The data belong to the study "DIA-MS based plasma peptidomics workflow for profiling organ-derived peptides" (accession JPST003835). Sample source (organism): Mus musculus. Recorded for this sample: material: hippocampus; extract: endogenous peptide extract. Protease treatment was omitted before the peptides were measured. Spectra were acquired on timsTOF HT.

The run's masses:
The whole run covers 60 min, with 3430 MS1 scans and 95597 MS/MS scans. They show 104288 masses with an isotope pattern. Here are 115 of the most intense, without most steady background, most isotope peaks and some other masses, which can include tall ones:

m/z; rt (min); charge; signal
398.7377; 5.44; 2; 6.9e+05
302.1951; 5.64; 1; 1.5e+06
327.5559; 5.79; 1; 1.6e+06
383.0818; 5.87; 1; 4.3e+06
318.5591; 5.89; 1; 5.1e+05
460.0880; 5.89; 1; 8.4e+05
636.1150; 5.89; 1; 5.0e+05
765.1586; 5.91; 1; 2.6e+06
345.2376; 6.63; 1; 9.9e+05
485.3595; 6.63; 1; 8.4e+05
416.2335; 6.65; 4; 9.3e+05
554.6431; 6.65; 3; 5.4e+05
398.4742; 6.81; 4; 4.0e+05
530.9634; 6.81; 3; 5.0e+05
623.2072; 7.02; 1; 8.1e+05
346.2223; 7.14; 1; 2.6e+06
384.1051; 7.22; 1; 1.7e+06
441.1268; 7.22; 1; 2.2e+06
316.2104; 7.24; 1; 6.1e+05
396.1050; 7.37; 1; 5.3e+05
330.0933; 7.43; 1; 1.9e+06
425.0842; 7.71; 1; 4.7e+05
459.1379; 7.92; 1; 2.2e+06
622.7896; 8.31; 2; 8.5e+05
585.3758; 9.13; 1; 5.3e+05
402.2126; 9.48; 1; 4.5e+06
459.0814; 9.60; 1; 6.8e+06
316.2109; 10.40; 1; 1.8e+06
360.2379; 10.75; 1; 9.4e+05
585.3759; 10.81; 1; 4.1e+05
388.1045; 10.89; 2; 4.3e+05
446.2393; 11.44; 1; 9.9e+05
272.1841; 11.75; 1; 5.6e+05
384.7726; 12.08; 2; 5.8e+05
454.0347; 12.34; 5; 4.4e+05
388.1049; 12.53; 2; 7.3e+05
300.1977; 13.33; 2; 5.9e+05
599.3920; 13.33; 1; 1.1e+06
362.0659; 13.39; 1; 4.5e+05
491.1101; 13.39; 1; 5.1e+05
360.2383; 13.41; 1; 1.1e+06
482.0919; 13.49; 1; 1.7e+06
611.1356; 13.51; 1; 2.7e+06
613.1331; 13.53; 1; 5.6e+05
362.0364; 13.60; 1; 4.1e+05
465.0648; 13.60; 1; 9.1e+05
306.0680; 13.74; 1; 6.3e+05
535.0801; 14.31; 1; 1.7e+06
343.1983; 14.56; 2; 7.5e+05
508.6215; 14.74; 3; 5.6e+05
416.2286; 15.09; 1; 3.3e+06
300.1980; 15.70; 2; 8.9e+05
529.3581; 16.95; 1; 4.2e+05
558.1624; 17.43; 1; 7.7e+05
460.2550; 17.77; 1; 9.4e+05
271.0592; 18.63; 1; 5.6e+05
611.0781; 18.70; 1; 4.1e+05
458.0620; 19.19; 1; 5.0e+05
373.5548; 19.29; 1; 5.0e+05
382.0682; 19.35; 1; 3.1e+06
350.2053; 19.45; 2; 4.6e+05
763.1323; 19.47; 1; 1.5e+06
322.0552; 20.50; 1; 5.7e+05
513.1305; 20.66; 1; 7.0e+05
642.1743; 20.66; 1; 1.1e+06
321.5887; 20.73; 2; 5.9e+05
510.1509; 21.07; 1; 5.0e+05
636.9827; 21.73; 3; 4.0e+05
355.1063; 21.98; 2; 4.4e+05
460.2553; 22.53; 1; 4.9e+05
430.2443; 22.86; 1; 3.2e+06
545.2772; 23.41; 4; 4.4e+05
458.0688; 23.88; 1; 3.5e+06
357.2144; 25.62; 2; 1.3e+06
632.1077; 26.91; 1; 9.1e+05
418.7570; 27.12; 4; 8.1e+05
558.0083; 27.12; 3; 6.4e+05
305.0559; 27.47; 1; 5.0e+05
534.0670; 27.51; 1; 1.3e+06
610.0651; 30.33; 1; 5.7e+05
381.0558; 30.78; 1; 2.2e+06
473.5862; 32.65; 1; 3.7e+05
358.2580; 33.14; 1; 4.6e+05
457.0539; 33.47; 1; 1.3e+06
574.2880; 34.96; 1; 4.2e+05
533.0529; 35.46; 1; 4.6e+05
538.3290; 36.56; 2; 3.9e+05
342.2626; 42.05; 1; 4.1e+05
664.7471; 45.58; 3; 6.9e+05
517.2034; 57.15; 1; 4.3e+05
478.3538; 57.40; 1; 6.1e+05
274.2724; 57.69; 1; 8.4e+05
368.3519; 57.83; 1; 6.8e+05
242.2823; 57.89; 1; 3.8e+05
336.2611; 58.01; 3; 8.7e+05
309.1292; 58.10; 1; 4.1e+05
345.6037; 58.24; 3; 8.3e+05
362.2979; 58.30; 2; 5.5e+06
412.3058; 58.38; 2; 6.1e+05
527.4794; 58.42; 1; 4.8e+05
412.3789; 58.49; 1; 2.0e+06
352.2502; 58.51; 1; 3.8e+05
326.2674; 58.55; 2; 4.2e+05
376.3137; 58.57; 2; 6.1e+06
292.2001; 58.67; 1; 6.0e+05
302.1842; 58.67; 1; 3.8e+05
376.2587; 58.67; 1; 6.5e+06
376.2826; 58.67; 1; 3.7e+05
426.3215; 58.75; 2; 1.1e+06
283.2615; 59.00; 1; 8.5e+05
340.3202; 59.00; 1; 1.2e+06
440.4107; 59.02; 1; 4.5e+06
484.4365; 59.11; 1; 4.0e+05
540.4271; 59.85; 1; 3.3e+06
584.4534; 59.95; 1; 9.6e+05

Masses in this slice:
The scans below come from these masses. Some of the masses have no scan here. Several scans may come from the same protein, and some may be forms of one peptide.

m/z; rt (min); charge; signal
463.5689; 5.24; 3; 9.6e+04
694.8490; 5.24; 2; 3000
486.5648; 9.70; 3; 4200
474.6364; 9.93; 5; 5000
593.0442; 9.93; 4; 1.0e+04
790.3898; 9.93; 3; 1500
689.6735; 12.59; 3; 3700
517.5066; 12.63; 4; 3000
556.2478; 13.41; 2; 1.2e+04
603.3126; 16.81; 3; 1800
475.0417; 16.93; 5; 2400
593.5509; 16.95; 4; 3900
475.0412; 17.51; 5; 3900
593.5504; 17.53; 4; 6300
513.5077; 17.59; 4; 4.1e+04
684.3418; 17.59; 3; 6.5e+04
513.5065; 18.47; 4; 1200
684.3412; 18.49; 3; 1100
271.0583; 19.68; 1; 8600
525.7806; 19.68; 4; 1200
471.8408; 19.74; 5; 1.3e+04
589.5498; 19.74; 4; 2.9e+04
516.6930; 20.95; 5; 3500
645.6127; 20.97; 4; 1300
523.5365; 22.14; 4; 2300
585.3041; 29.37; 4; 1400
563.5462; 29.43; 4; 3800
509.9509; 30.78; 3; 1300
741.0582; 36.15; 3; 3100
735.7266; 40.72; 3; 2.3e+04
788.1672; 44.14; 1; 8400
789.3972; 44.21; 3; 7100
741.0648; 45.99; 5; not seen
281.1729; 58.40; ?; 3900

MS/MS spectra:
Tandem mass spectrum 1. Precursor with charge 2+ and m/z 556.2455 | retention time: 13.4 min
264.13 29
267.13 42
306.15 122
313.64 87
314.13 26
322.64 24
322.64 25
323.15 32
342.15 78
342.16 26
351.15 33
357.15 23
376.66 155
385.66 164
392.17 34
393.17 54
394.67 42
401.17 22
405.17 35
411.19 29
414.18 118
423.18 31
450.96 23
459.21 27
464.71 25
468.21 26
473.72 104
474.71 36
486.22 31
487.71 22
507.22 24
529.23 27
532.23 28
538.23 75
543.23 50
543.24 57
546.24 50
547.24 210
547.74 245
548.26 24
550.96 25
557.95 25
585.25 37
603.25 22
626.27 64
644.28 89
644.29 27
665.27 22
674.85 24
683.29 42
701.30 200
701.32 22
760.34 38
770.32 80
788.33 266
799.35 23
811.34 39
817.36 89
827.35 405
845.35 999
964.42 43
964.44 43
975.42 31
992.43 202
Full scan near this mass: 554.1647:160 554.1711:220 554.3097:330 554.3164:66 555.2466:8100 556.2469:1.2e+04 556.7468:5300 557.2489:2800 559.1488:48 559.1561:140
Annotation: y2 +FT at 267.13 | y4 +SG at 411.19 | y5 +G at 468.21 | y7 +GT at 626.27 | y8 +G at 683.29 | b5 at 486.22 | b6 +G at 543.23 | b7 +T at 644.28 | b7^2 at 322.64 | b8 +G at 701.30 | b8^2 at 351.15 | b9 +S at 788.33 | b9^2 at 394.67 | b10 +G at 845.35 | b10^2 at 423.18 | b11 +F at 992.43 | y3-H2O at 306.15 | y4-H2O at 393.17 | b7-H2O^2 at 313.64 | b8-H2O^2 at 342.15 | b9-H2O at 770.32 | b9-H2O^2 at 385.66 | b10-H2O at 827.35 | b10-H2O^2 at 414.18 | b11-H2O^2 at 487.71 | a9 at 760.34 | a10 at 817.36 | precursor-H2O^2 at 547.24 | precursor-H2O^2 iso1 at 547.74
Suggested sequence: HSFGGGTGSGFT [high, 99%]
Source protein: Tubulin alpha-1A chain (Tuba1a, P68369) (or a close relative)

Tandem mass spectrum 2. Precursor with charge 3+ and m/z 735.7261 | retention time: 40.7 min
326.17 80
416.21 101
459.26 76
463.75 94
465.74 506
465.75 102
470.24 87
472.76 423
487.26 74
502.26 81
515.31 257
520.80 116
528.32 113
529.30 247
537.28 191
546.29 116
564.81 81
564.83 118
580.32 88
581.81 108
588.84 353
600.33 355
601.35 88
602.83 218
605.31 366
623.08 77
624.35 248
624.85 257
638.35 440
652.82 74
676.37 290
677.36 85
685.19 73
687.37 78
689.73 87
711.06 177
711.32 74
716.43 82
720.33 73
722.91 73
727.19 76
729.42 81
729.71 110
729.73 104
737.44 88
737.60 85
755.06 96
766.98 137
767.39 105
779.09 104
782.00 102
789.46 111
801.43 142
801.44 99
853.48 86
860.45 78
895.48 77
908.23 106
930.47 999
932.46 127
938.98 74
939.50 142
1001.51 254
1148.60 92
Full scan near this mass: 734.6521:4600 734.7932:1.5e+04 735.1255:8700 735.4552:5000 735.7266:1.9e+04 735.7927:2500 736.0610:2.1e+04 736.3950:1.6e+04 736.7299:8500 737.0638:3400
Annotation: y5 at 605.31 | y6 +D at 720.33 | y8 +PL at 930.47 | y8^2 at 465.74 | y9 +A at 1001.51 | y16^2 at 895.48 | b4 at 416.21 | b6 +AI at 600.33 | b7 +S at 687.37 | b9^2 +KE at 472.76 | b10^2 +I at 529.30 | b11^2 +F at 602.83 | b12^2 +A at 638.35 | b9-H2O^2 at 463.75 | precursor-H2O^3 at 729.73 | int. PLD at 326.17
Suggested sequence: [Acetyl]-SAKSAISKEIFAPLDERMLG [high, 99%]
Source protein: Syntaxin-binding protein 6 (Stxbp6, Q8R3T5)

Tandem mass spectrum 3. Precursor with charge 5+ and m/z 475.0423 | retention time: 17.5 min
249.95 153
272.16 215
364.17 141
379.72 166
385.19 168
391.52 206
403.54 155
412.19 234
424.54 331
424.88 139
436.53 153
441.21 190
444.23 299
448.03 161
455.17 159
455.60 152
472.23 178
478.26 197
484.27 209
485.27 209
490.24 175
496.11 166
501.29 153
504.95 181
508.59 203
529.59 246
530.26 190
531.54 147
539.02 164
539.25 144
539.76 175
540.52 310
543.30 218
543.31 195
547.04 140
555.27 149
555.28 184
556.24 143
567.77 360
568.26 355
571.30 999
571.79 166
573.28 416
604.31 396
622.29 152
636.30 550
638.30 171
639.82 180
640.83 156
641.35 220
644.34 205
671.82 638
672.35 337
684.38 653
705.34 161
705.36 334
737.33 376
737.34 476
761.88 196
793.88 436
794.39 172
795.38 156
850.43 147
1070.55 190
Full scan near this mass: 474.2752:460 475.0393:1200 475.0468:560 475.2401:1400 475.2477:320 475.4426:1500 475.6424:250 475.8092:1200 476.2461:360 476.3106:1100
Annotation: y3 +FM[Oxidation]V at 412.19 | y5 +HR at 705.36 | y9^2 at 567.77 | y10^2 +H at 636.30 | y10^3 at 424.54 | y11^2 +A at 671.82 | y12^2 +M at 737.34 | y13^2 +L at 793.88 | y13^3 at 529.59 | y14^2 +I at 850.43 | b5 at 573.28 | b6 +V at 672.35 | y10-CH4SO^2 at 604.31 | y13-CH4SO^2 at 761.88 | b4-H2O at 441.21 | b5-H2O at 555.27 | b5-NH3 at 556.24 | a6 at 644.34 | int. SNRN at 472.23 | int. NRNV at 484.27
Suggested sequence: TSNRNVILMAHDGKEHRFM[Oxidation]V [fairly high, 90%]
Source protein: WD repeat-containing protein 7 (Wdr7, Q920I9)

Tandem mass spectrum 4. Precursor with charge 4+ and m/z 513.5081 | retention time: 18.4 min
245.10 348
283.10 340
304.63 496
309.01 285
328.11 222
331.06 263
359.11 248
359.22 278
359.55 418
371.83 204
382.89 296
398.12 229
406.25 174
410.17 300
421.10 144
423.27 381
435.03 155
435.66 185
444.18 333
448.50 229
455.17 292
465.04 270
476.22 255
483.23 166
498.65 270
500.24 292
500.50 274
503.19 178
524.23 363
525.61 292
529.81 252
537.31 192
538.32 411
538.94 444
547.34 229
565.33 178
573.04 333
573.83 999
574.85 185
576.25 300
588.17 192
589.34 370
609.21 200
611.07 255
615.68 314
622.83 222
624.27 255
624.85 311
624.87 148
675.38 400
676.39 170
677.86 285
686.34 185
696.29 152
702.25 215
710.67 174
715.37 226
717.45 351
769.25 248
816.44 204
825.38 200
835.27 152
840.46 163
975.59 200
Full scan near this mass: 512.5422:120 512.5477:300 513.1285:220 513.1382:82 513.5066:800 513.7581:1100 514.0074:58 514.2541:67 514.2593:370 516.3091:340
Annotation: y4 at 547.34 | y6 +GL at 717.45 | y6^2 at 359.22 | y7^2 +K at 423.27 | y9^2 +TE at 538.32 | y10^2 +A at 573.83 | y10^3 at 382.89 | b3 +DQD at 359.11 | b13^2 at 696.29 | y9-NH3^2 at 529.81 | y10-NH3^2 at 565.33
Suggested sequence: DQDTQDTTATEKGLRMLK [fairly high, 90%]
Source protein: Neurocan core protein (Ncan, P55066)

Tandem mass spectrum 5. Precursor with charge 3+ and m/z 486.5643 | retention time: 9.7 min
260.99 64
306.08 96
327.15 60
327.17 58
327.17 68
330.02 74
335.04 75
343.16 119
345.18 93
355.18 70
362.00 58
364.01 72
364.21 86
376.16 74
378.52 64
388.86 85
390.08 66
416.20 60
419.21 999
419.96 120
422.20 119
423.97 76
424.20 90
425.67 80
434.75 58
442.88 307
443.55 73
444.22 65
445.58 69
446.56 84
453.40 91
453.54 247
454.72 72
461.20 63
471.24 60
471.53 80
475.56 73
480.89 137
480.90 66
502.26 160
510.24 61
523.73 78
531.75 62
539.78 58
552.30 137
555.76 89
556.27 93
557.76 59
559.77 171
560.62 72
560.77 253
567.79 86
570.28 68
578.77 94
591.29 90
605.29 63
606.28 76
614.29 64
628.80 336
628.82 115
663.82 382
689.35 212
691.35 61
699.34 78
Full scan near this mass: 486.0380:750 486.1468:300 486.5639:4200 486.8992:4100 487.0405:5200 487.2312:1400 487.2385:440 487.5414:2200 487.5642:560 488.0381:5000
Annotation: y4 at 552.30 | y5 +H at 689.35 | y5^2 at 345.18 | y8^2 +GKE at 502.26 | y9^2 +D at 559.77 | y10^3 +H at 419.21 | y11^2 +A at 663.82 | y11^3 at 442.88 | b9^2 at 531.75 | b10^2 +F at 605.29 | b7-H2O^2 at 376.16 | precursor-NH3^3 at 480.89
Suggested sequence: MAHDGKEHRFMV [high, 99%]
Source protein: WD repeat-containing protein 7 (Wdr7, Q920I9)

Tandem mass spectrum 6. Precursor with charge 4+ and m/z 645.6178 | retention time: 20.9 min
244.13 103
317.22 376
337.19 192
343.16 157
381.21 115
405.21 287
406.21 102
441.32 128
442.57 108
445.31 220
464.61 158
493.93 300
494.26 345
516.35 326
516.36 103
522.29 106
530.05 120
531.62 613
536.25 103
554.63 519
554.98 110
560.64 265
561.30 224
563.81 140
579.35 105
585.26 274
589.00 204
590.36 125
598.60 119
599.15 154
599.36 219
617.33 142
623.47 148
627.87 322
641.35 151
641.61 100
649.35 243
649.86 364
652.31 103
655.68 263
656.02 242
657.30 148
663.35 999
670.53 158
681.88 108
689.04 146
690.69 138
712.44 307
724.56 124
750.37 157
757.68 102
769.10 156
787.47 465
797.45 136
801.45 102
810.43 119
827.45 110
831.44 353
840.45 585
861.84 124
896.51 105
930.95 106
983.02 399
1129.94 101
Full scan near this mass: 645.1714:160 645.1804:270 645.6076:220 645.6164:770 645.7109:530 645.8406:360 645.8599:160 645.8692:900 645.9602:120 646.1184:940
Annotation: y3 +KLG at 317.22 | y4 +K at 445.31 | y5 +A at 516.35 | y8 +GDV at 787.47 | y12^2 at 579.35 | y13^2 +P at 627.87 | y14^3 +H at 464.61 | b4 at 536.25 | b11^2 at 663.35 | b11^3 at 442.57 | b13^3 +PG at 493.93 | b14^3 +L at 531.62 | b15^2 +S at 840.45 | b15^3 at 560.64 | b17^3 +IG at 617.33 | b18^2 +D at 983.02 | b18^3 at 655.68 | y7-H2O at 712.44 | b15-H2O^2 at 831.44 | precursor-NH3^4 at 641.35 | int. GDVA at 343.16 | int. AKKL at 441.32 | b13^3 iso1 at 494.26
Suggested sequence: SEYRPKIKGEHPGLSIGDVAKKLG [high, 99%]
Source protein: High mobility group protein B1 (Hmgb1, P63158)

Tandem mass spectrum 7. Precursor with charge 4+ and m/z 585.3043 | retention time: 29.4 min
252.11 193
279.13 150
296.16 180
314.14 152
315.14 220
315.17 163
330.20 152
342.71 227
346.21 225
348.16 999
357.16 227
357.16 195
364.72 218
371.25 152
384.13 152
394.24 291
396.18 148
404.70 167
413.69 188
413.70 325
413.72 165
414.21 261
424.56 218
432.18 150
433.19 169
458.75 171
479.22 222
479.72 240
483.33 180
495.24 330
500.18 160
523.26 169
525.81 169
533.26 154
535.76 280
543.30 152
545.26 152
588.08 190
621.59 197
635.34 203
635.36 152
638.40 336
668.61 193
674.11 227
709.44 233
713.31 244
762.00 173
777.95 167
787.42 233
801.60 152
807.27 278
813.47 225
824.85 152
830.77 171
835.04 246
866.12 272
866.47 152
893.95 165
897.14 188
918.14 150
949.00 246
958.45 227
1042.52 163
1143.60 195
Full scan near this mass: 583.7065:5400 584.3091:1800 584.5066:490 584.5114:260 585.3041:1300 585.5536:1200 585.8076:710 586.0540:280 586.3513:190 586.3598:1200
Annotation: y6 at 638.40 | y7 +A at 709.44 | b5 at 495.24 | b7 +MS at 713.31 | b7^2 at 357.16 | b8^2 +L at 413.70 | b9^2 +M at 479.22 | b10^2 +L at 535.76 | b7-H2O^2 at 348.16 | b8-H2O^2 at 404.70 | int. GGH at 252.11 | int. NQA at 314.14 | b9^2 iso1 at 479.72
Suggested sequence: SRGGHMSLMLPGYNQAAGKLLH [fairly high, 90%]
Source protein: WD repeat-containing protein 7 (Wdr7, Q920I9)

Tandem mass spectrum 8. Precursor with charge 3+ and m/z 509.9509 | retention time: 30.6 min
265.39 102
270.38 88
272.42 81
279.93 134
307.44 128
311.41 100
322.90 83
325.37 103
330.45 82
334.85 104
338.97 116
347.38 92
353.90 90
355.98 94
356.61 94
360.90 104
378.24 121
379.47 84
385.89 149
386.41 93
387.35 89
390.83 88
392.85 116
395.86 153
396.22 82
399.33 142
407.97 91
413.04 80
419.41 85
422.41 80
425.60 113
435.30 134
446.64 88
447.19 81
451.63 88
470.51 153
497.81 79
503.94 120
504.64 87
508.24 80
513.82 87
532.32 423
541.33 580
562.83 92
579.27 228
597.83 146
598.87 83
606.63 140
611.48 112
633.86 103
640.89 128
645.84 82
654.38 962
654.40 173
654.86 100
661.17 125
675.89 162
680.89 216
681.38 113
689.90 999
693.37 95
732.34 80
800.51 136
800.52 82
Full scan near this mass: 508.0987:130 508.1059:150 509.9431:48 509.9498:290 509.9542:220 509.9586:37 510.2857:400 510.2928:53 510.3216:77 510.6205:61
Annotation: y4 at 447.19 | b7 at 800.52 | b9^2 +PP at 497.81 | b10^2 +S at 541.33 | b12^2 +PE at 654.38 | b13^2 +A at 689.90 | b10-H2O^2 at 532.32 | b13-H2O^2 at 680.89 | b13-NH3^2 at 681.38 | precursor-H2O^3 at 503.94 | int. PPSPE at 508.24 | int. PPSPEA at 579.27
Suggested sequence: AARLFKLPPSPEAM [fairly high, 90%]
Source protein: SAM and SH3 domain-containing protein 1 (Sash1, P59808)

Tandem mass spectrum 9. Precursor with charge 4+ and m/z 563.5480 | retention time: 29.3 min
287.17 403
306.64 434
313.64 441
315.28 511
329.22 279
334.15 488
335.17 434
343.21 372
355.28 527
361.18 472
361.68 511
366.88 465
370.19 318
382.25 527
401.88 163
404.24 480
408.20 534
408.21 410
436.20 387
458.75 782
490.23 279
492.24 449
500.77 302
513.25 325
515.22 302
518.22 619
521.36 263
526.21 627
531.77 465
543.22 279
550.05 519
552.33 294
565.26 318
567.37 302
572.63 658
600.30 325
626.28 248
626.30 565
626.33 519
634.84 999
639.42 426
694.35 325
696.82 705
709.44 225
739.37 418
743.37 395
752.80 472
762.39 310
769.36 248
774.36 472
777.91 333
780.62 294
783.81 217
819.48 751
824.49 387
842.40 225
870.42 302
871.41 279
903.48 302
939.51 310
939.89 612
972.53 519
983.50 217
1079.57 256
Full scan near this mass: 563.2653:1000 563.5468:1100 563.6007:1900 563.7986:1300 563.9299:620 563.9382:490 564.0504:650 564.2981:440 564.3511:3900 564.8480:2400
Against scan 7, the neutral mass is about 87.03 Da lighter. The peaks in common include scan 7's y7. Moved by the same mass, divided by the ion's charge: that scan's b5 to 408.21 (b4 here), b7 to 626.28 (b6 here), b7^2 to 313.64 (b6^2 here), b8^2 to 370.19 (b7^2 here), b10^2 to 492.24 (b9^2 here).
Annotation: y3 +LLH at 382.25 | y5 +GK at 567.37 | y7 +AA at 709.44 | y12^2 at 634.84 | b4 at 408.21 | b6 +MS at 626.28 | b6^2 at 313.64 | b7 +L at 739.37 | b7^2 at 370.19 | b8 +M at 870.42 | b9 +L at 983.50 | b9^2 at 492.24 | b17^2 at 871.41 | y12-NH3^2 at 626.33 | b7-H2O^2 at 361.18 | b10-H2O^2 at 531.77
Suggested sequence: RGGHMSLMLPGYNQAAGKLLH [fairly high, 90%]
Source protein: WD repeat-containing protein 7 (Wdr7, Q920I9)

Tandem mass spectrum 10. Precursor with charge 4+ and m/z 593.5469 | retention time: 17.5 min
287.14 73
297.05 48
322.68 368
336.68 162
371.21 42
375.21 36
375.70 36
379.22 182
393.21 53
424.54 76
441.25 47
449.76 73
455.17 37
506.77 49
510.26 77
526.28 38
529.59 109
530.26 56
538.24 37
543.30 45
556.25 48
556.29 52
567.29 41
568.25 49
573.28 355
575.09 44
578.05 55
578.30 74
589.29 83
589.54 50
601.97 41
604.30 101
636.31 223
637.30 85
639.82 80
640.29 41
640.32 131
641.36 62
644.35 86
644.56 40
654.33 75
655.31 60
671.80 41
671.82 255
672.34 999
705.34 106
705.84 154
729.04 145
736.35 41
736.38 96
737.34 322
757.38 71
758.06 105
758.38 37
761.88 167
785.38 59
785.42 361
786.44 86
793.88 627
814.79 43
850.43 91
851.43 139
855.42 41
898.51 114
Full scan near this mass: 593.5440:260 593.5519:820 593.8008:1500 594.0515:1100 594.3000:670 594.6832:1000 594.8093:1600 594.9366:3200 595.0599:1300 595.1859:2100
Same neutral mass as scan 3, at another charge and at about the same time. Shared peaks include scan 3's y5, y10^2, y10^3, y11^2, y12^2, y13^2, y13^3 and y14^2.
Annotation: y5 at 705.34 | y8^2 +GKE at 510.26 | y10^2 +HD at 636.31 | y10^3 at 424.54 | y11^2 +A at 671.82 | y12^2 +M at 737.34 | y13^2 +L at 793.88 | y13^3 at 529.59 | y14^2 +I at 850.43 | y14^3 at 567.29 | y19^3 at 757.38 | b5 at 573.28 | b5^2 at 287.14 | b6 +V at 672.34 | b6^2 at 336.68 | b7 +I at 785.42 | b7^2 at 393.21 | b8 +L at 898.51 | b8^2 at 449.76 | b15^3 at 556.29 | b16^3 +H at 601.97 | y5-CH4SO at 641.36 | y11-CH4SO^2 at 639.82 | y13-CH4SO^2 at 761.88 | y13-NH3^2 at 785.38 | b5-NH3 at 556.25 | b6-H2O at 654.33 | b6-NH3 at 655.31 | b8-NH3^2 at 441.25 | b9-NH3^2 at 506.77 | a6 at 644.35 | precursor-NH3^4 at 589.29 | int. MAHD at 455.17 | precursor-NH3^4 iso1 at 589.54
Suggested sequence: TSNRNVILMAHDGKEHRFM[Oxidation]V [high, 98%]
Source protein: WD repeat-containing protein 7 (Wdr7, Q920I9)

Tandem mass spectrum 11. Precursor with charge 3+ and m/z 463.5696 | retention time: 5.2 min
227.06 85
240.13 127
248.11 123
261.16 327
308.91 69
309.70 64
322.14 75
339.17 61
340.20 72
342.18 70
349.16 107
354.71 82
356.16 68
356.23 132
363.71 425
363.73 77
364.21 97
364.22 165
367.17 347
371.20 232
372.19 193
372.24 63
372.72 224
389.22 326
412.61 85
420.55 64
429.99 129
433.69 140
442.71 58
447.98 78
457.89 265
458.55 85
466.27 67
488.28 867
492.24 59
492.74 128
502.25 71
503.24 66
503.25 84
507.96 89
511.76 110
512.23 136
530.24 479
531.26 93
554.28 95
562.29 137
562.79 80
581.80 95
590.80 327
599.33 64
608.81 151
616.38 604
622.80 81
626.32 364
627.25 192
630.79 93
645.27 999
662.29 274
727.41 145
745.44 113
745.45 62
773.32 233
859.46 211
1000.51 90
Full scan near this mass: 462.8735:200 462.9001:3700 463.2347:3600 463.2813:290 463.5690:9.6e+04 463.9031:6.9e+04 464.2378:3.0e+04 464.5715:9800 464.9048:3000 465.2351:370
Annotation: y3 +GGK at 261.16 | y4 +Q at 389.22 | y5 +V at 488.28 | y6 +K at 616.38 | y7^2 +Q at 372.72 | y8 +D at 859.46 | y9^2 +Y at 511.76 | y10^2 +T at 562.29 | y11^2 +G at 590.80 | y12^2 +A at 626.32 | b4 at 367.17 | b5 +Y at 530.24 | b6 +D at 645.27 | b7 +Q at 773.32 | y4-H2O at 371.20 | y4-NH3 at 372.19 | y7-NH3 at 727.41 | y7-NH3^2 at 364.21 | y9-NH3^2 at 503.25 | y11-H2O^2 at 581.80 | b3-H2O at 248.11 | b4-H2O at 349.16 | b5-H2O at 512.23 | b6-H2O at 627.25 | b8-NH3^2 at 442.71 | b9-NH3^2 at 492.24 | precursor-NH3^3 at 457.89 | int. VQGG at 342.18 | int. QKV at 356.23
Suggested sequence: HAGTYDQKVQGGK [high, 99%]
Source protein: Tubulin polymerization-promoting protein (Tppp, Q7TQD2)

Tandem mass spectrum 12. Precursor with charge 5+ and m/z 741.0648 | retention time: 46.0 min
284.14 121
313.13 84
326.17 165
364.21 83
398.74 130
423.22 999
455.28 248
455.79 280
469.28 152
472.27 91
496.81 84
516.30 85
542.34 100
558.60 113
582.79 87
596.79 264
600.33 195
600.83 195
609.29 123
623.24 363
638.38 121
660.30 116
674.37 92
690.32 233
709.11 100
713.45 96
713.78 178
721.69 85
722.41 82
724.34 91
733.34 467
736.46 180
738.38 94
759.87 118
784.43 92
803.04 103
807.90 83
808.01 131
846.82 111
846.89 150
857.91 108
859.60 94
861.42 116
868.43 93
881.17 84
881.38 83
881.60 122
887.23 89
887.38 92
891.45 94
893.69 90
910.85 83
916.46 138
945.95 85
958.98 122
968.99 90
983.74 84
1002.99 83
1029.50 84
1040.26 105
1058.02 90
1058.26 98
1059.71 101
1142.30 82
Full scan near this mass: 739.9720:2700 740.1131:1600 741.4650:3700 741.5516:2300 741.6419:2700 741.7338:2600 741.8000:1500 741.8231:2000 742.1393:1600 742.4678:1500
Annotation: no ion series assigned
Suggested sequence: unknown

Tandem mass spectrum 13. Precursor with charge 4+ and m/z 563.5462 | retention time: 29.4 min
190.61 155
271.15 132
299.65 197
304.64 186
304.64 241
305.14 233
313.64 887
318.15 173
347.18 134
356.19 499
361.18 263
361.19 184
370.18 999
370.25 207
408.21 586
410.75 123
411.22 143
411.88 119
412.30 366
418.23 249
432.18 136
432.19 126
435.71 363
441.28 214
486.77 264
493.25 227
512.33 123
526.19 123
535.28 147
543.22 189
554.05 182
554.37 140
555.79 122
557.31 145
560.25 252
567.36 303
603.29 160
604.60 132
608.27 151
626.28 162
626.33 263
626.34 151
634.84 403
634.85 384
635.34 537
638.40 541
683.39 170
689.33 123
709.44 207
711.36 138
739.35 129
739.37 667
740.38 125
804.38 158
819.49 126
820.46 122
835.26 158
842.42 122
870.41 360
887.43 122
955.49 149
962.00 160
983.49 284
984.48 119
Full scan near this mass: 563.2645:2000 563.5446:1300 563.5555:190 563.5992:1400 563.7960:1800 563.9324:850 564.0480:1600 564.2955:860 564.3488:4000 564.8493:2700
The same precursor as scan 9 and at about the same time. The peaks in common include that scan's b6^2, b7, b7^2, b8, b9, y5, y7 and y12^2.
Annotation: y5 at 567.36 | y6 +A at 638.40 | y7 +A at 709.44 | y12^2 at 634.84 | b3 +RGG at 271.15 | b4 +H at 408.21 | b6 +MS at 626.28 | b6^2 at 313.64 | b7 +L at 739.37 | b7^2 at 370.18 | b8 +M at 870.41 | b8^2 at 435.71 | b9 +L at 983.49 | y8-NH3 at 820.46 | y12-NH3^2 at 626.33 | b6-H2O at 608.27 | b6-H2O^2 at 304.64 | b7-H2O^2 at 361.19 | a9 at 955.49 | int. PGY at 318.15 | int. AGKL at 370.25 | int. PGYN at 432.19 | y12^2 iso1 at 635.34
Suggested sequence: RGGHMSLMLPGYNQAAGKLLH [fairly high, 90%]
Source protein: WD repeat-containing protein 7 (Wdr7, Q920I9)

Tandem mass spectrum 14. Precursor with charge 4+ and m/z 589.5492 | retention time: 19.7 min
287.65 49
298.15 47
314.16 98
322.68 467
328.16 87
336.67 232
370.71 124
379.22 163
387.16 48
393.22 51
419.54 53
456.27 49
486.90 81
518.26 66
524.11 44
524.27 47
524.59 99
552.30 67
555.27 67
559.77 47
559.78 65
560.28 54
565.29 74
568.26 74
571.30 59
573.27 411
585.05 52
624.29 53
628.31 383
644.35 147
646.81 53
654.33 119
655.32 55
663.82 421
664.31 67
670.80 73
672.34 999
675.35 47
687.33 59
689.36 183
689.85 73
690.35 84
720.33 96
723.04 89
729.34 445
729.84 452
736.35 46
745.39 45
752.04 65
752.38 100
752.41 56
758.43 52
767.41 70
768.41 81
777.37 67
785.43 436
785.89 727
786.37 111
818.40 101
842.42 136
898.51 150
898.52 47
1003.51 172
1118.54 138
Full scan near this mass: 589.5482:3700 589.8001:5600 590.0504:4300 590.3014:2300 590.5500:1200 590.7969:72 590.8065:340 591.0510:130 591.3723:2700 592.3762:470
Relative to scan 10, the neutral mass is about 15.99 Da lighter. Recurring here: scan 10's b5, b6, b6^2, b7, b7^2 and b8. Shifted by that mass, divided by the ion's charge: scan 10's y5 to 689.36, y10^2 to 628.31, y11^2 to 663.82, y12^2 to 729.34, y13^2 to 785.89.
Annotation: y4 at 552.30 | y5 +H at 689.36 | y6 +E at 818.40 | y8 +GK at 1003.51 | y9 +D at 1118.54 | y9^2 at 559.77 | y10^2 +H at 628.31 | y11^2 +A at 663.82 | y12^2 +M at 729.34 | y13^2 +L at 785.89 | y13^3 at 524.27 | y14^2 +I at 842.42 | y18^3 at 723.04 | y19^3 +S at 752.04 | b5 at 573.27 | b6 +V at 672.34 | b6^2 at 336.67 | b7 +I at 785.43 | b7^2 at 393.22 | b8 +L at 898.51 | y12-H2O^2 at 720.33 | y13-NH3^2 at 777.37 | b5-H2O at 555.27 | b6-H2O at 654.33 | b6-NH3 at 655.32 | b6-NH3^2 at 328.16 | b7-H2O at 767.41 | b7-NH3 at 768.41 | a6 at 644.35 | precursor-H2O^4 at 585.05 | y9^2 iso1 at 560.28 | y12^2 iso1 at 729.84 | y19^3 iso1 at 752.38
Suggested sequence: TSNRNVILMAHDGKEHRFMV [high, 99%]
Source protein: WD repeat-containing protein 7 (Wdr7, Q920I9)

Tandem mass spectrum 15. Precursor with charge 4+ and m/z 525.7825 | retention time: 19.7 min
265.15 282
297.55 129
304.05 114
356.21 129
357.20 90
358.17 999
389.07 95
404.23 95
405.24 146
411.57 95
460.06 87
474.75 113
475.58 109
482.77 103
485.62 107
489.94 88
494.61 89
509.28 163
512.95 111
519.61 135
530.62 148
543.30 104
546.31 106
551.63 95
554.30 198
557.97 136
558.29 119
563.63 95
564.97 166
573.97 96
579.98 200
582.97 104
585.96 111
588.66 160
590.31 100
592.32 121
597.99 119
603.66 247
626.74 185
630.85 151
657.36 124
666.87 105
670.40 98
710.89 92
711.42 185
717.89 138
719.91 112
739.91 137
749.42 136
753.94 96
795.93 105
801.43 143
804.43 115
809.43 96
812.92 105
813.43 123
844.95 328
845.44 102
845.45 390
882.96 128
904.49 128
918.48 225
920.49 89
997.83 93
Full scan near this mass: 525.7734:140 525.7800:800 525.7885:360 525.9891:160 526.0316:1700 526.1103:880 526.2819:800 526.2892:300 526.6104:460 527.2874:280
Annotation: y2 +FV at 265.15 | b4 at 358.17 | b7 +PKK at 711.42 | b7^2 at 356.21 | b15^2 at 809.43 | b16^2 +A at 844.95 | b16^3 at 563.63 | b17^2 +F at 918.48 | y16-H2O^2 at 920.49 | b16^2 iso1 at 845.45
Suggested sequence: GKGDPKKPRGKMSSYAFFV [fairly high, 90%]
Source protein: High mobility group protein B1 (Hmgb1, P63158)

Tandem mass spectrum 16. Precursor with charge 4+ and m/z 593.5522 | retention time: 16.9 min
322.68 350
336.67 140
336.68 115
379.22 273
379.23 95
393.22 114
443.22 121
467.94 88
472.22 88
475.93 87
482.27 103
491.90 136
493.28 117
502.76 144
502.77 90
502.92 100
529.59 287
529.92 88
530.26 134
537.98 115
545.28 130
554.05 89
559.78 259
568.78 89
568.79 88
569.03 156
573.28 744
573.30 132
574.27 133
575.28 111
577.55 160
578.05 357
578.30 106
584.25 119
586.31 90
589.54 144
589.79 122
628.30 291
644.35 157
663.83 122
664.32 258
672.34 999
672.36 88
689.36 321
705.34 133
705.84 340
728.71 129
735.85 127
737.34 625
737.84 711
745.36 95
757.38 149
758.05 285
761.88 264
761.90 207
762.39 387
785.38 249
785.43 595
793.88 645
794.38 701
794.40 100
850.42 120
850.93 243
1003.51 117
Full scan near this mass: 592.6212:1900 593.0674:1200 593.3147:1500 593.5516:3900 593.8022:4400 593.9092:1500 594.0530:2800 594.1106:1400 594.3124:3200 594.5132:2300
Same neutral mass as scan 3, in a different charge state. A modification may sit on another residue here, which would move the fragments between the two sites. The peaks in common include scan 3's b5, b6, y12^2, y13^2, y13^3 and y14^2.
Annotation: y5 at 689.36 | y8 +GKE at 1003.51 | y9^2 +D at 559.78 | y10^2 +H at 628.30 | y11^2 +A at 663.83 | y12^2 +M[Oxidation] at 737.34 | y12^3 at 491.90 | y13^2 +L at 793.88 | y13^3 at 529.59 | y14^2 +I at 850.42 | y19^3 at 757.38 | b5 at 573.28 | b6 +V at 672.34 | b6^2 at 336.67 | b7 +I at 785.43 | b7^2 at 393.22 | y12-CH4SO^2 at 705.34 | y13-CH4SO^2 at 761.88 | y13-NH3^2 at 785.38 | a5 at 545.28 | a6 at 644.35 | precursor-CH4SO^4 at 577.55 | int. SNRN at 472.22 | y12^2 iso1 at 737.84 | y13^2 iso1 at 794.38
Suggested sequence: TSNRNVILM[Oxidation]AHDGKEHRFMV [high, 99%]
Source protein: WD repeat-containing protein 7 (Wdr7, Q920I9)

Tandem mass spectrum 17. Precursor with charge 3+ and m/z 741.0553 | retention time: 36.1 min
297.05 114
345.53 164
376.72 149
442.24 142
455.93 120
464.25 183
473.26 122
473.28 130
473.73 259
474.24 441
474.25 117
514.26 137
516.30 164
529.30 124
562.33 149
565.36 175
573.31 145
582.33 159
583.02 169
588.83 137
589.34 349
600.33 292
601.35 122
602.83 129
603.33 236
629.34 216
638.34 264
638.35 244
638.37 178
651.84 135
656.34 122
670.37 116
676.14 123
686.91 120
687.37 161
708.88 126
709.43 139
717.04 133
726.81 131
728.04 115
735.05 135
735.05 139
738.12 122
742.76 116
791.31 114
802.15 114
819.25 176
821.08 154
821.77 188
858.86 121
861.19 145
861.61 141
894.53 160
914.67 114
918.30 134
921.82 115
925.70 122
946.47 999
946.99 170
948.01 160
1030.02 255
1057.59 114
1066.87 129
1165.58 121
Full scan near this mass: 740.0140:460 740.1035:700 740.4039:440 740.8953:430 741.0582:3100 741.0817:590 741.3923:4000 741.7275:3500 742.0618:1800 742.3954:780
Relative to scan 2, the neutral mass is about 15.99 Da heavier. The peaks in common include that scan's b6, b7, b10^2, b11^2 and b12^2. Moved by the same mass, divided by the ion's charge: scan 2's y8 to 946.47, y8^2 to 473.73.
Annotation: y8 at 946.47 | y8^2 at 473.73 | y17^2 at 946.99 | b6 at 600.33 | b7 +S at 687.37 | b10 +KEI at 1057.59 | b10^2 at 529.30 | b11^2 +F at 602.83 | b12^2 +A at 638.35 | b6-H2O at 582.33 | b9-NH3^2 at 464.25 | b12-H2O^2 at 629.34 | precursor-H2O^3 at 735.05 | int. LDER at 514.26
Suggested sequence: [Acetyl]-SAKSAISKEIFAPLDERM[Oxidation]LG [fairly high, 90%]
Source protein: Syntaxin-binding protein 6 (Stxbp6, Q8R3T5)

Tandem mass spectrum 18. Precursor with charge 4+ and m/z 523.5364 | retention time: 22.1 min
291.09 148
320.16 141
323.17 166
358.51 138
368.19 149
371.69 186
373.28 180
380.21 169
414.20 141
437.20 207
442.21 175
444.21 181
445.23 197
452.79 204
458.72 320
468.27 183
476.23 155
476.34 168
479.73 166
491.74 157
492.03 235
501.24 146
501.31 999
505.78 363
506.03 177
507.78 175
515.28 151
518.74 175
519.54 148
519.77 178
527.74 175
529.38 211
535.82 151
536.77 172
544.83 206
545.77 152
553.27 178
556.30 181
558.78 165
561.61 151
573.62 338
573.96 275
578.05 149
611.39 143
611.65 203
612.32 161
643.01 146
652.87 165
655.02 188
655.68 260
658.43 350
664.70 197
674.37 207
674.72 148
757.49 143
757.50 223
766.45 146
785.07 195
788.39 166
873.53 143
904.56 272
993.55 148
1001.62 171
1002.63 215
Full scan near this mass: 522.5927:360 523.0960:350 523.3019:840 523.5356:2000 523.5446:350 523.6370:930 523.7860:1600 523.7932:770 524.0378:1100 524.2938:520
Annotation: y3 +LLK at 373.28 | y4 +R at 529.38 | y5 +E at 658.43 | y6 +V at 757.50 | y7 +F at 904.56 | y7^2 at 452.79 | y8 +P at 1001.62 | y8^2 at 501.31 | y9^2 +S at 544.83 | y11^2 +ES at 652.87 | y17^3 at 655.02 | y18^4 +G at 505.78 | b9^2 at 458.72 | b11^2 +SS at 545.77 | b16^3 at 573.62 | y9-H2O^2 at 535.82 | b5-NH3 at 442.21 | y18^4 iso1 at 506.03 | y8 iso1 at 1002.63
Suggested sequence: AGSSRKEAESSPFVERLLK [high, 99%]
Source protein: Endoplasmin (Hsp90b1, P08113)

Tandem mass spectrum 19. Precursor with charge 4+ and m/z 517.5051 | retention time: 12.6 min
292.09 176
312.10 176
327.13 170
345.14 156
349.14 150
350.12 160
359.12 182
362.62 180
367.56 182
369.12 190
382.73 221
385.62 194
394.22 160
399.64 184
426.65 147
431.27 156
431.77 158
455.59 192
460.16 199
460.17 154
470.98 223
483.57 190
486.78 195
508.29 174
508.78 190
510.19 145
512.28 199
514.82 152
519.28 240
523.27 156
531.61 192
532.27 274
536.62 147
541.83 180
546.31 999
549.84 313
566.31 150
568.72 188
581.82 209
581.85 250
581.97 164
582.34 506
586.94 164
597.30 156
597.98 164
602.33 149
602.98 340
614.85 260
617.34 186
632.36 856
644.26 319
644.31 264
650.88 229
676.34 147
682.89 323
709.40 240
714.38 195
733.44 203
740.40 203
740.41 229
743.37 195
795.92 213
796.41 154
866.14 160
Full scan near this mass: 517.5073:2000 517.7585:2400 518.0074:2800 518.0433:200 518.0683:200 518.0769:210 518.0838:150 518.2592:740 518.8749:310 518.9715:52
Compared with scan 4, this peptide measures about 15.99 Da heavier. Recurring here: scan 4's b3. Shifted by that mass, divided by the ion's charge: scan 4's y6 to 733.44, y7^2 to 431.27, y9^2 to 546.31, y10^2 to 581.82.
Annotation: y6 at 733.44 | y7^2 +K at 431.27 | y9^2 +TE at 546.31 | y10^2 +A at 581.82 | y11^2 +T at 632.36 | y12^2 +T at 682.89 | y12^3 at 455.59 | y13^2 +D at 740.40 | y14^3 +Q at 536.62 | b3 +DQD at 359.12 | b4 +T at 460.17 | y8-H2O^2 at 486.78 | y10-CH4SO^2 at 549.84 | y12-CH4SO^2 at 650.88 | y14-NH3^2 at 795.92
Suggested sequence: DQDTQDTTATEKGLRM[Oxidation]LK [high, 99%]
Source protein: Neurocan core protein (Ncan, P55066)

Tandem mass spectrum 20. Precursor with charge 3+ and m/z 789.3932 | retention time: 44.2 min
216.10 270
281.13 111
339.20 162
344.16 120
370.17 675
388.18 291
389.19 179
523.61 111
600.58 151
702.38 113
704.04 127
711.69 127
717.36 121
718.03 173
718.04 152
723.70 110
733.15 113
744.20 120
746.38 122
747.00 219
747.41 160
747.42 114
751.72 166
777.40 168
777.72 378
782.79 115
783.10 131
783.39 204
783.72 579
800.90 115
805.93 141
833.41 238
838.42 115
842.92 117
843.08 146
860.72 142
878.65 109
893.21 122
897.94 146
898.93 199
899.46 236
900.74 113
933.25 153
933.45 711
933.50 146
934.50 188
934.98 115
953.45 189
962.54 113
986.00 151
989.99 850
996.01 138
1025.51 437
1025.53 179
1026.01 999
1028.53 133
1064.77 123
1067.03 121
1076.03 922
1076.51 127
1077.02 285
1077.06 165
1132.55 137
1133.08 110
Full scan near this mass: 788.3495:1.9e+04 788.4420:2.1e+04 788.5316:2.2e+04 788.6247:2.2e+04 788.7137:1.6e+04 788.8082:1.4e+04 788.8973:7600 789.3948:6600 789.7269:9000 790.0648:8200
Annotation: y7 at 953.45 | y13^2 at 833.41 | y14^2 +E at 897.94 | y15^2 +A at 933.45 | y16^2 +I at 989.99 | y17^2 +A at 1025.51 | y18^2 +T at 1076.03 | b2 +NT at 216.10 | b4 +TA at 388.18 | y18-H2O^2 at 1067.03 | b4-H2O at 370.17 | precursor-H2O^3 at 783.39 | precursor-NH3^3 at 783.72 | y17^2 iso1 at 1026.01
Suggested sequence: NTTAIAEAWARLDHKFDLMY [fairly high, 90%]
Source protein: Tubulin alpha-1A chain (Tuba1a, P68369) (or a close relative)

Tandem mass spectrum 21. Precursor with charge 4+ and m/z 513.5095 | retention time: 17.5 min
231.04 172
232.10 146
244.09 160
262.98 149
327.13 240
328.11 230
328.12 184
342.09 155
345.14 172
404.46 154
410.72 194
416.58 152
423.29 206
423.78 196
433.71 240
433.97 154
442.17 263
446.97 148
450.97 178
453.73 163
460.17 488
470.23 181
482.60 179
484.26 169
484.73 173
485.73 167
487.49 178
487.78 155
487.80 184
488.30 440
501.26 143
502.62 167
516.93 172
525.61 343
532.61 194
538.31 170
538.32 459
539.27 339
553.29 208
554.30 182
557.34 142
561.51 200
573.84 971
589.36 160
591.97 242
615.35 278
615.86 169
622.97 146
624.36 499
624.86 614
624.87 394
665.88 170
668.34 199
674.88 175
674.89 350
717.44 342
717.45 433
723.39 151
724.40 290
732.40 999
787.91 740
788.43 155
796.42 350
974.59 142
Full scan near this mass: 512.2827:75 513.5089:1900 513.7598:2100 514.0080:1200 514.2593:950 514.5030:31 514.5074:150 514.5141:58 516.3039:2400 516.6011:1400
The same precursor as scan 4. Shared peaks include scan 4's y6, y9^2 and y10^2.
Annotation: y6 at 717.44 | y8 +EK at 974.59 | y8^2 at 487.80 | y9^2 +T at 538.32 | y10^2 +A at 573.84 | y11^2 +T at 624.36 | y11^3 at 416.58 | y12^2 +T at 674.88 | y13^2 +D at 732.40 | y14^2 +Q at 796.42 | b2 +DQ at 244.09 | b4 +DT at 460.17 | y11-H2O^2 at 615.35 | y12-H2O^2 at 665.88 | y13-H2O^2 at 723.39 | y14-NH3^2 at 787.91 | b3-NH3 at 342.09 | int. QDT at 345.14 | y11^2 iso1 at 624.86
Suggested sequence: DQDTQDTTATEKGLRMLK [high, 99%]
Source protein: Neurocan core protein (Ncan, P55066)

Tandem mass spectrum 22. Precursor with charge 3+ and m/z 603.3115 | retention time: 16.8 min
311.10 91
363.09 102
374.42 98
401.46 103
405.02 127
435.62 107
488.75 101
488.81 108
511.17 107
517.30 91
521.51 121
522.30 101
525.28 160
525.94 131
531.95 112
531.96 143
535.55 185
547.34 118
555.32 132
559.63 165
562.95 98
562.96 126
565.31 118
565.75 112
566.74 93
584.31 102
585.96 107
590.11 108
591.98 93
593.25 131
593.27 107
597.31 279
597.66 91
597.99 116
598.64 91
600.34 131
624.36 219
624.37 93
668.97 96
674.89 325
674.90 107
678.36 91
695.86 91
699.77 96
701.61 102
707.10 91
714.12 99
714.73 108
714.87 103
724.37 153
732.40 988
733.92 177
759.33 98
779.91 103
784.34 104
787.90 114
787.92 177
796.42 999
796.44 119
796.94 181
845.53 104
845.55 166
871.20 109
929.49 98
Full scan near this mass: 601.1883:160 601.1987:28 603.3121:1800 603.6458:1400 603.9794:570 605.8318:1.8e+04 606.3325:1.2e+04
Compared with scan 21, this peptide measures about 243.10 Da lighter. Shared peaks include that scan's y11^2, y12^2, y13^2 and y14^2.
Annotation: y4 at 547.34 | y7 +KGL at 845.53 | y11^2 at 624.36 | y12^2 +T at 674.89 | y13^2 +D at 732.40 | y14^2 +Q at 796.42 | y14-NH3^2 at 787.92 | b11-H2O^2 at 565.75 | precursor-H2O^3 at 597.31
Suggested sequence: DTQDTTATEKGLRMLK [fairly high, 90%]
Source protein: Neurocan core protein (Ncan, P55066)

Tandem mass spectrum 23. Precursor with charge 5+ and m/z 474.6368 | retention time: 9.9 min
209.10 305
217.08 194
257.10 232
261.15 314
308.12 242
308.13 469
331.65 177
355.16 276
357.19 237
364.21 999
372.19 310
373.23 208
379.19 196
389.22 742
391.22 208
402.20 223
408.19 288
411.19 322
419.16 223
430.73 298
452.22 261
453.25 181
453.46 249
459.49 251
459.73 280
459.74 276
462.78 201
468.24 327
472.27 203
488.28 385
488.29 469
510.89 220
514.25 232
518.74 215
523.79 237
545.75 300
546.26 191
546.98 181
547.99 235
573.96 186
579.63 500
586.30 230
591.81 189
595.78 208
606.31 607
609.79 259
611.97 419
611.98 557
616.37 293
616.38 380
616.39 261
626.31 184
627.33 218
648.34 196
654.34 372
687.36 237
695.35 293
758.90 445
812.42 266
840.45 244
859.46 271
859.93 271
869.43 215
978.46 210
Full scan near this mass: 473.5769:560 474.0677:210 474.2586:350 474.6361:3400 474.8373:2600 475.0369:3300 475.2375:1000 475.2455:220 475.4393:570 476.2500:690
Compared with scan 11, the neutral mass is about 980.46 Da heavier. Shared peaks include scan 11's y3, y4, y5, y6, y8 and y12^2.
Annotation: y3 +GGK at 261.15 | y4 +Q at 389.22 | y5 +V at 488.28 | y6 +K at 616.38 | y8 +DQ at 859.46 | y12^2 at 626.31 | y14^2 +KH at 758.90 | y15^2 +Y at 840.45 | y16^3 +G at 579.63 | y17^3 +P at 611.98 | b2 +ES at 217.08 | y4-NH3 at 372.19 | y7-NH3^2 at 364.21 | y16-H2O^2 at 859.93 | b4-H2O at 419.16 | int. SGY at 308.13 | int. PGYKHA at 654.34
Suggested sequence: ESGYVPGYKHAGTYDQKVQGGK [high, 99%]
Source protein: Tubulin polymerization-promoting protein (Tppp, Q7TQD2)

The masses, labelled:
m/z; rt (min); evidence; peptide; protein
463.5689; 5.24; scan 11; HAGTYDQKVQGGK; Tppp
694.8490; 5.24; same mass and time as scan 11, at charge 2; HAGTYDQKVQGGK; Tppp
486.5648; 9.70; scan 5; MAHDGKEHRFMV; Wdr7
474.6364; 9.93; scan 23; ESGYVPGYKHAGTYDQKVQGGK; Tppp
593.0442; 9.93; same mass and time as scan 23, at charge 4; ESGYVPGYKHAGTYDQKVQGGK; Tppp
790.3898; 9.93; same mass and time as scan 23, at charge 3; ESGYVPGYKHAGTYDQKVQGGK; Tppp
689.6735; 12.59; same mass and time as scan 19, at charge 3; DQDTQDTTATEKGLRM[Oxidation]LK; Ncan
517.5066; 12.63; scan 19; DQDTQDTTATEKGLRM[Oxidation]LK; Ncan
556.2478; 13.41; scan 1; HSFGGGTGSGFT; Tuba1a (or a close relative)
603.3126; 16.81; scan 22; DTQDTTATEKGLRMLK; Ncan
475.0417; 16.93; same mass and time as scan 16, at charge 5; TSNRNVILM[Oxidation]AHDGKEHRFMV; Wdr7
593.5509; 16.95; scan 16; TSNRNVILM[Oxidation]AHDGKEHRFMV; Wdr7
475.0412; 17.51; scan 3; TSNRNVILMAHDGKEHRFM[Oxidation]V; Wdr7
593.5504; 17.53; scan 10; TSNRNVILMAHDGKEHRFM[Oxidation]V; Wdr7
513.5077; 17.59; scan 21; DQDTQDTTATEKGLRMLK; Ncan
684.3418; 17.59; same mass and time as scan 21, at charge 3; DQDTQDTTATEKGLRMLK; Ncan
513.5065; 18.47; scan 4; DQDTQDTTATEKGLRMLK; Ncan
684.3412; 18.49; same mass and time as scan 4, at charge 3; DQDTQDTTATEKGLRMLK; Ncan
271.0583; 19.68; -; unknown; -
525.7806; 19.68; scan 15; GKGDPKKPRGKMSSYAFFV; Hmgb1
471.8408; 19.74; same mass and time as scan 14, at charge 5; TSNRNVILMAHDGKEHRFMV; Wdr7
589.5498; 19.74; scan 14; TSNRNVILMAHDGKEHRFMV; Wdr7
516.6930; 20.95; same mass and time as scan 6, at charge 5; SEYRPKIKGEHPGLSIGDVAKKLG; Hmgb1
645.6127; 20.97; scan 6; SEYRPKIKGEHPGLSIGDVAKKLG; Hmgb1
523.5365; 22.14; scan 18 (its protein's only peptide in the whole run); AGSSRKEAESSPFVERLLK; Hsp90b1 (rests on one peptide)
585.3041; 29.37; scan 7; SRGGHMSLMLPGYNQAAGKLLH; Wdr7
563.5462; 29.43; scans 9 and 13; RGGHMSLMLPGYNQAAGKLLH; Wdr7
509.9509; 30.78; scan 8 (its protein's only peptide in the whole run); AARLFKLPPSPEAM; Sash1 (rests on one peptide)
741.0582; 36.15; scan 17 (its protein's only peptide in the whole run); [Acetyl]-SAKSAISKEIFAPLDERM[Oxidation]LG; Stxbp6 (rests on one peptide)
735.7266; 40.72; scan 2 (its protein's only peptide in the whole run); [Acetyl]-SAKSAISKEIFAPLDERMLG; Stxbp6 (rests on one peptide)
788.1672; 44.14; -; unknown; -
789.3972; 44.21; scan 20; NTTAIAEAWARLDHKFDLMY; Tuba1a (or a close relative)
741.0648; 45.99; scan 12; unknown; -
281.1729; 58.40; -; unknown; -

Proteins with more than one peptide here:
- Scans 1 and 20: 2 peptides of Tubulin alpha-1A chain (Tuba1a, P68369). These scans cover residues 139-150 and 380-399 of its 451 residues. Each could also come from a close relative.
- Scans 3, 5, 7, 9, 10, 13, 14 and 16: 4 peptides of WD repeat-containing protein 7 (Wdr7, Q920I9). These scans cover residues 839-860 and 1470-1489 of its 1489 residues.
- Scans 4, 19, 21 and 22: 2 peptides of Neurocan core protein (Ncan, P55066). These scans cover residues 23-40 of its 1268 residues.
- Scans 6 and 15: 2 peptides of High mobility group protein B1 (Hmgb1, P63158). These scans cover residues 2-20 and 107-130 of its 215 residues.
- Scans 11 and 23: 2 peptides of Tubulin polymerization-promoting protein (Tppp, Q7TQD2). These scans cover residues 197-218 of its 218 residues.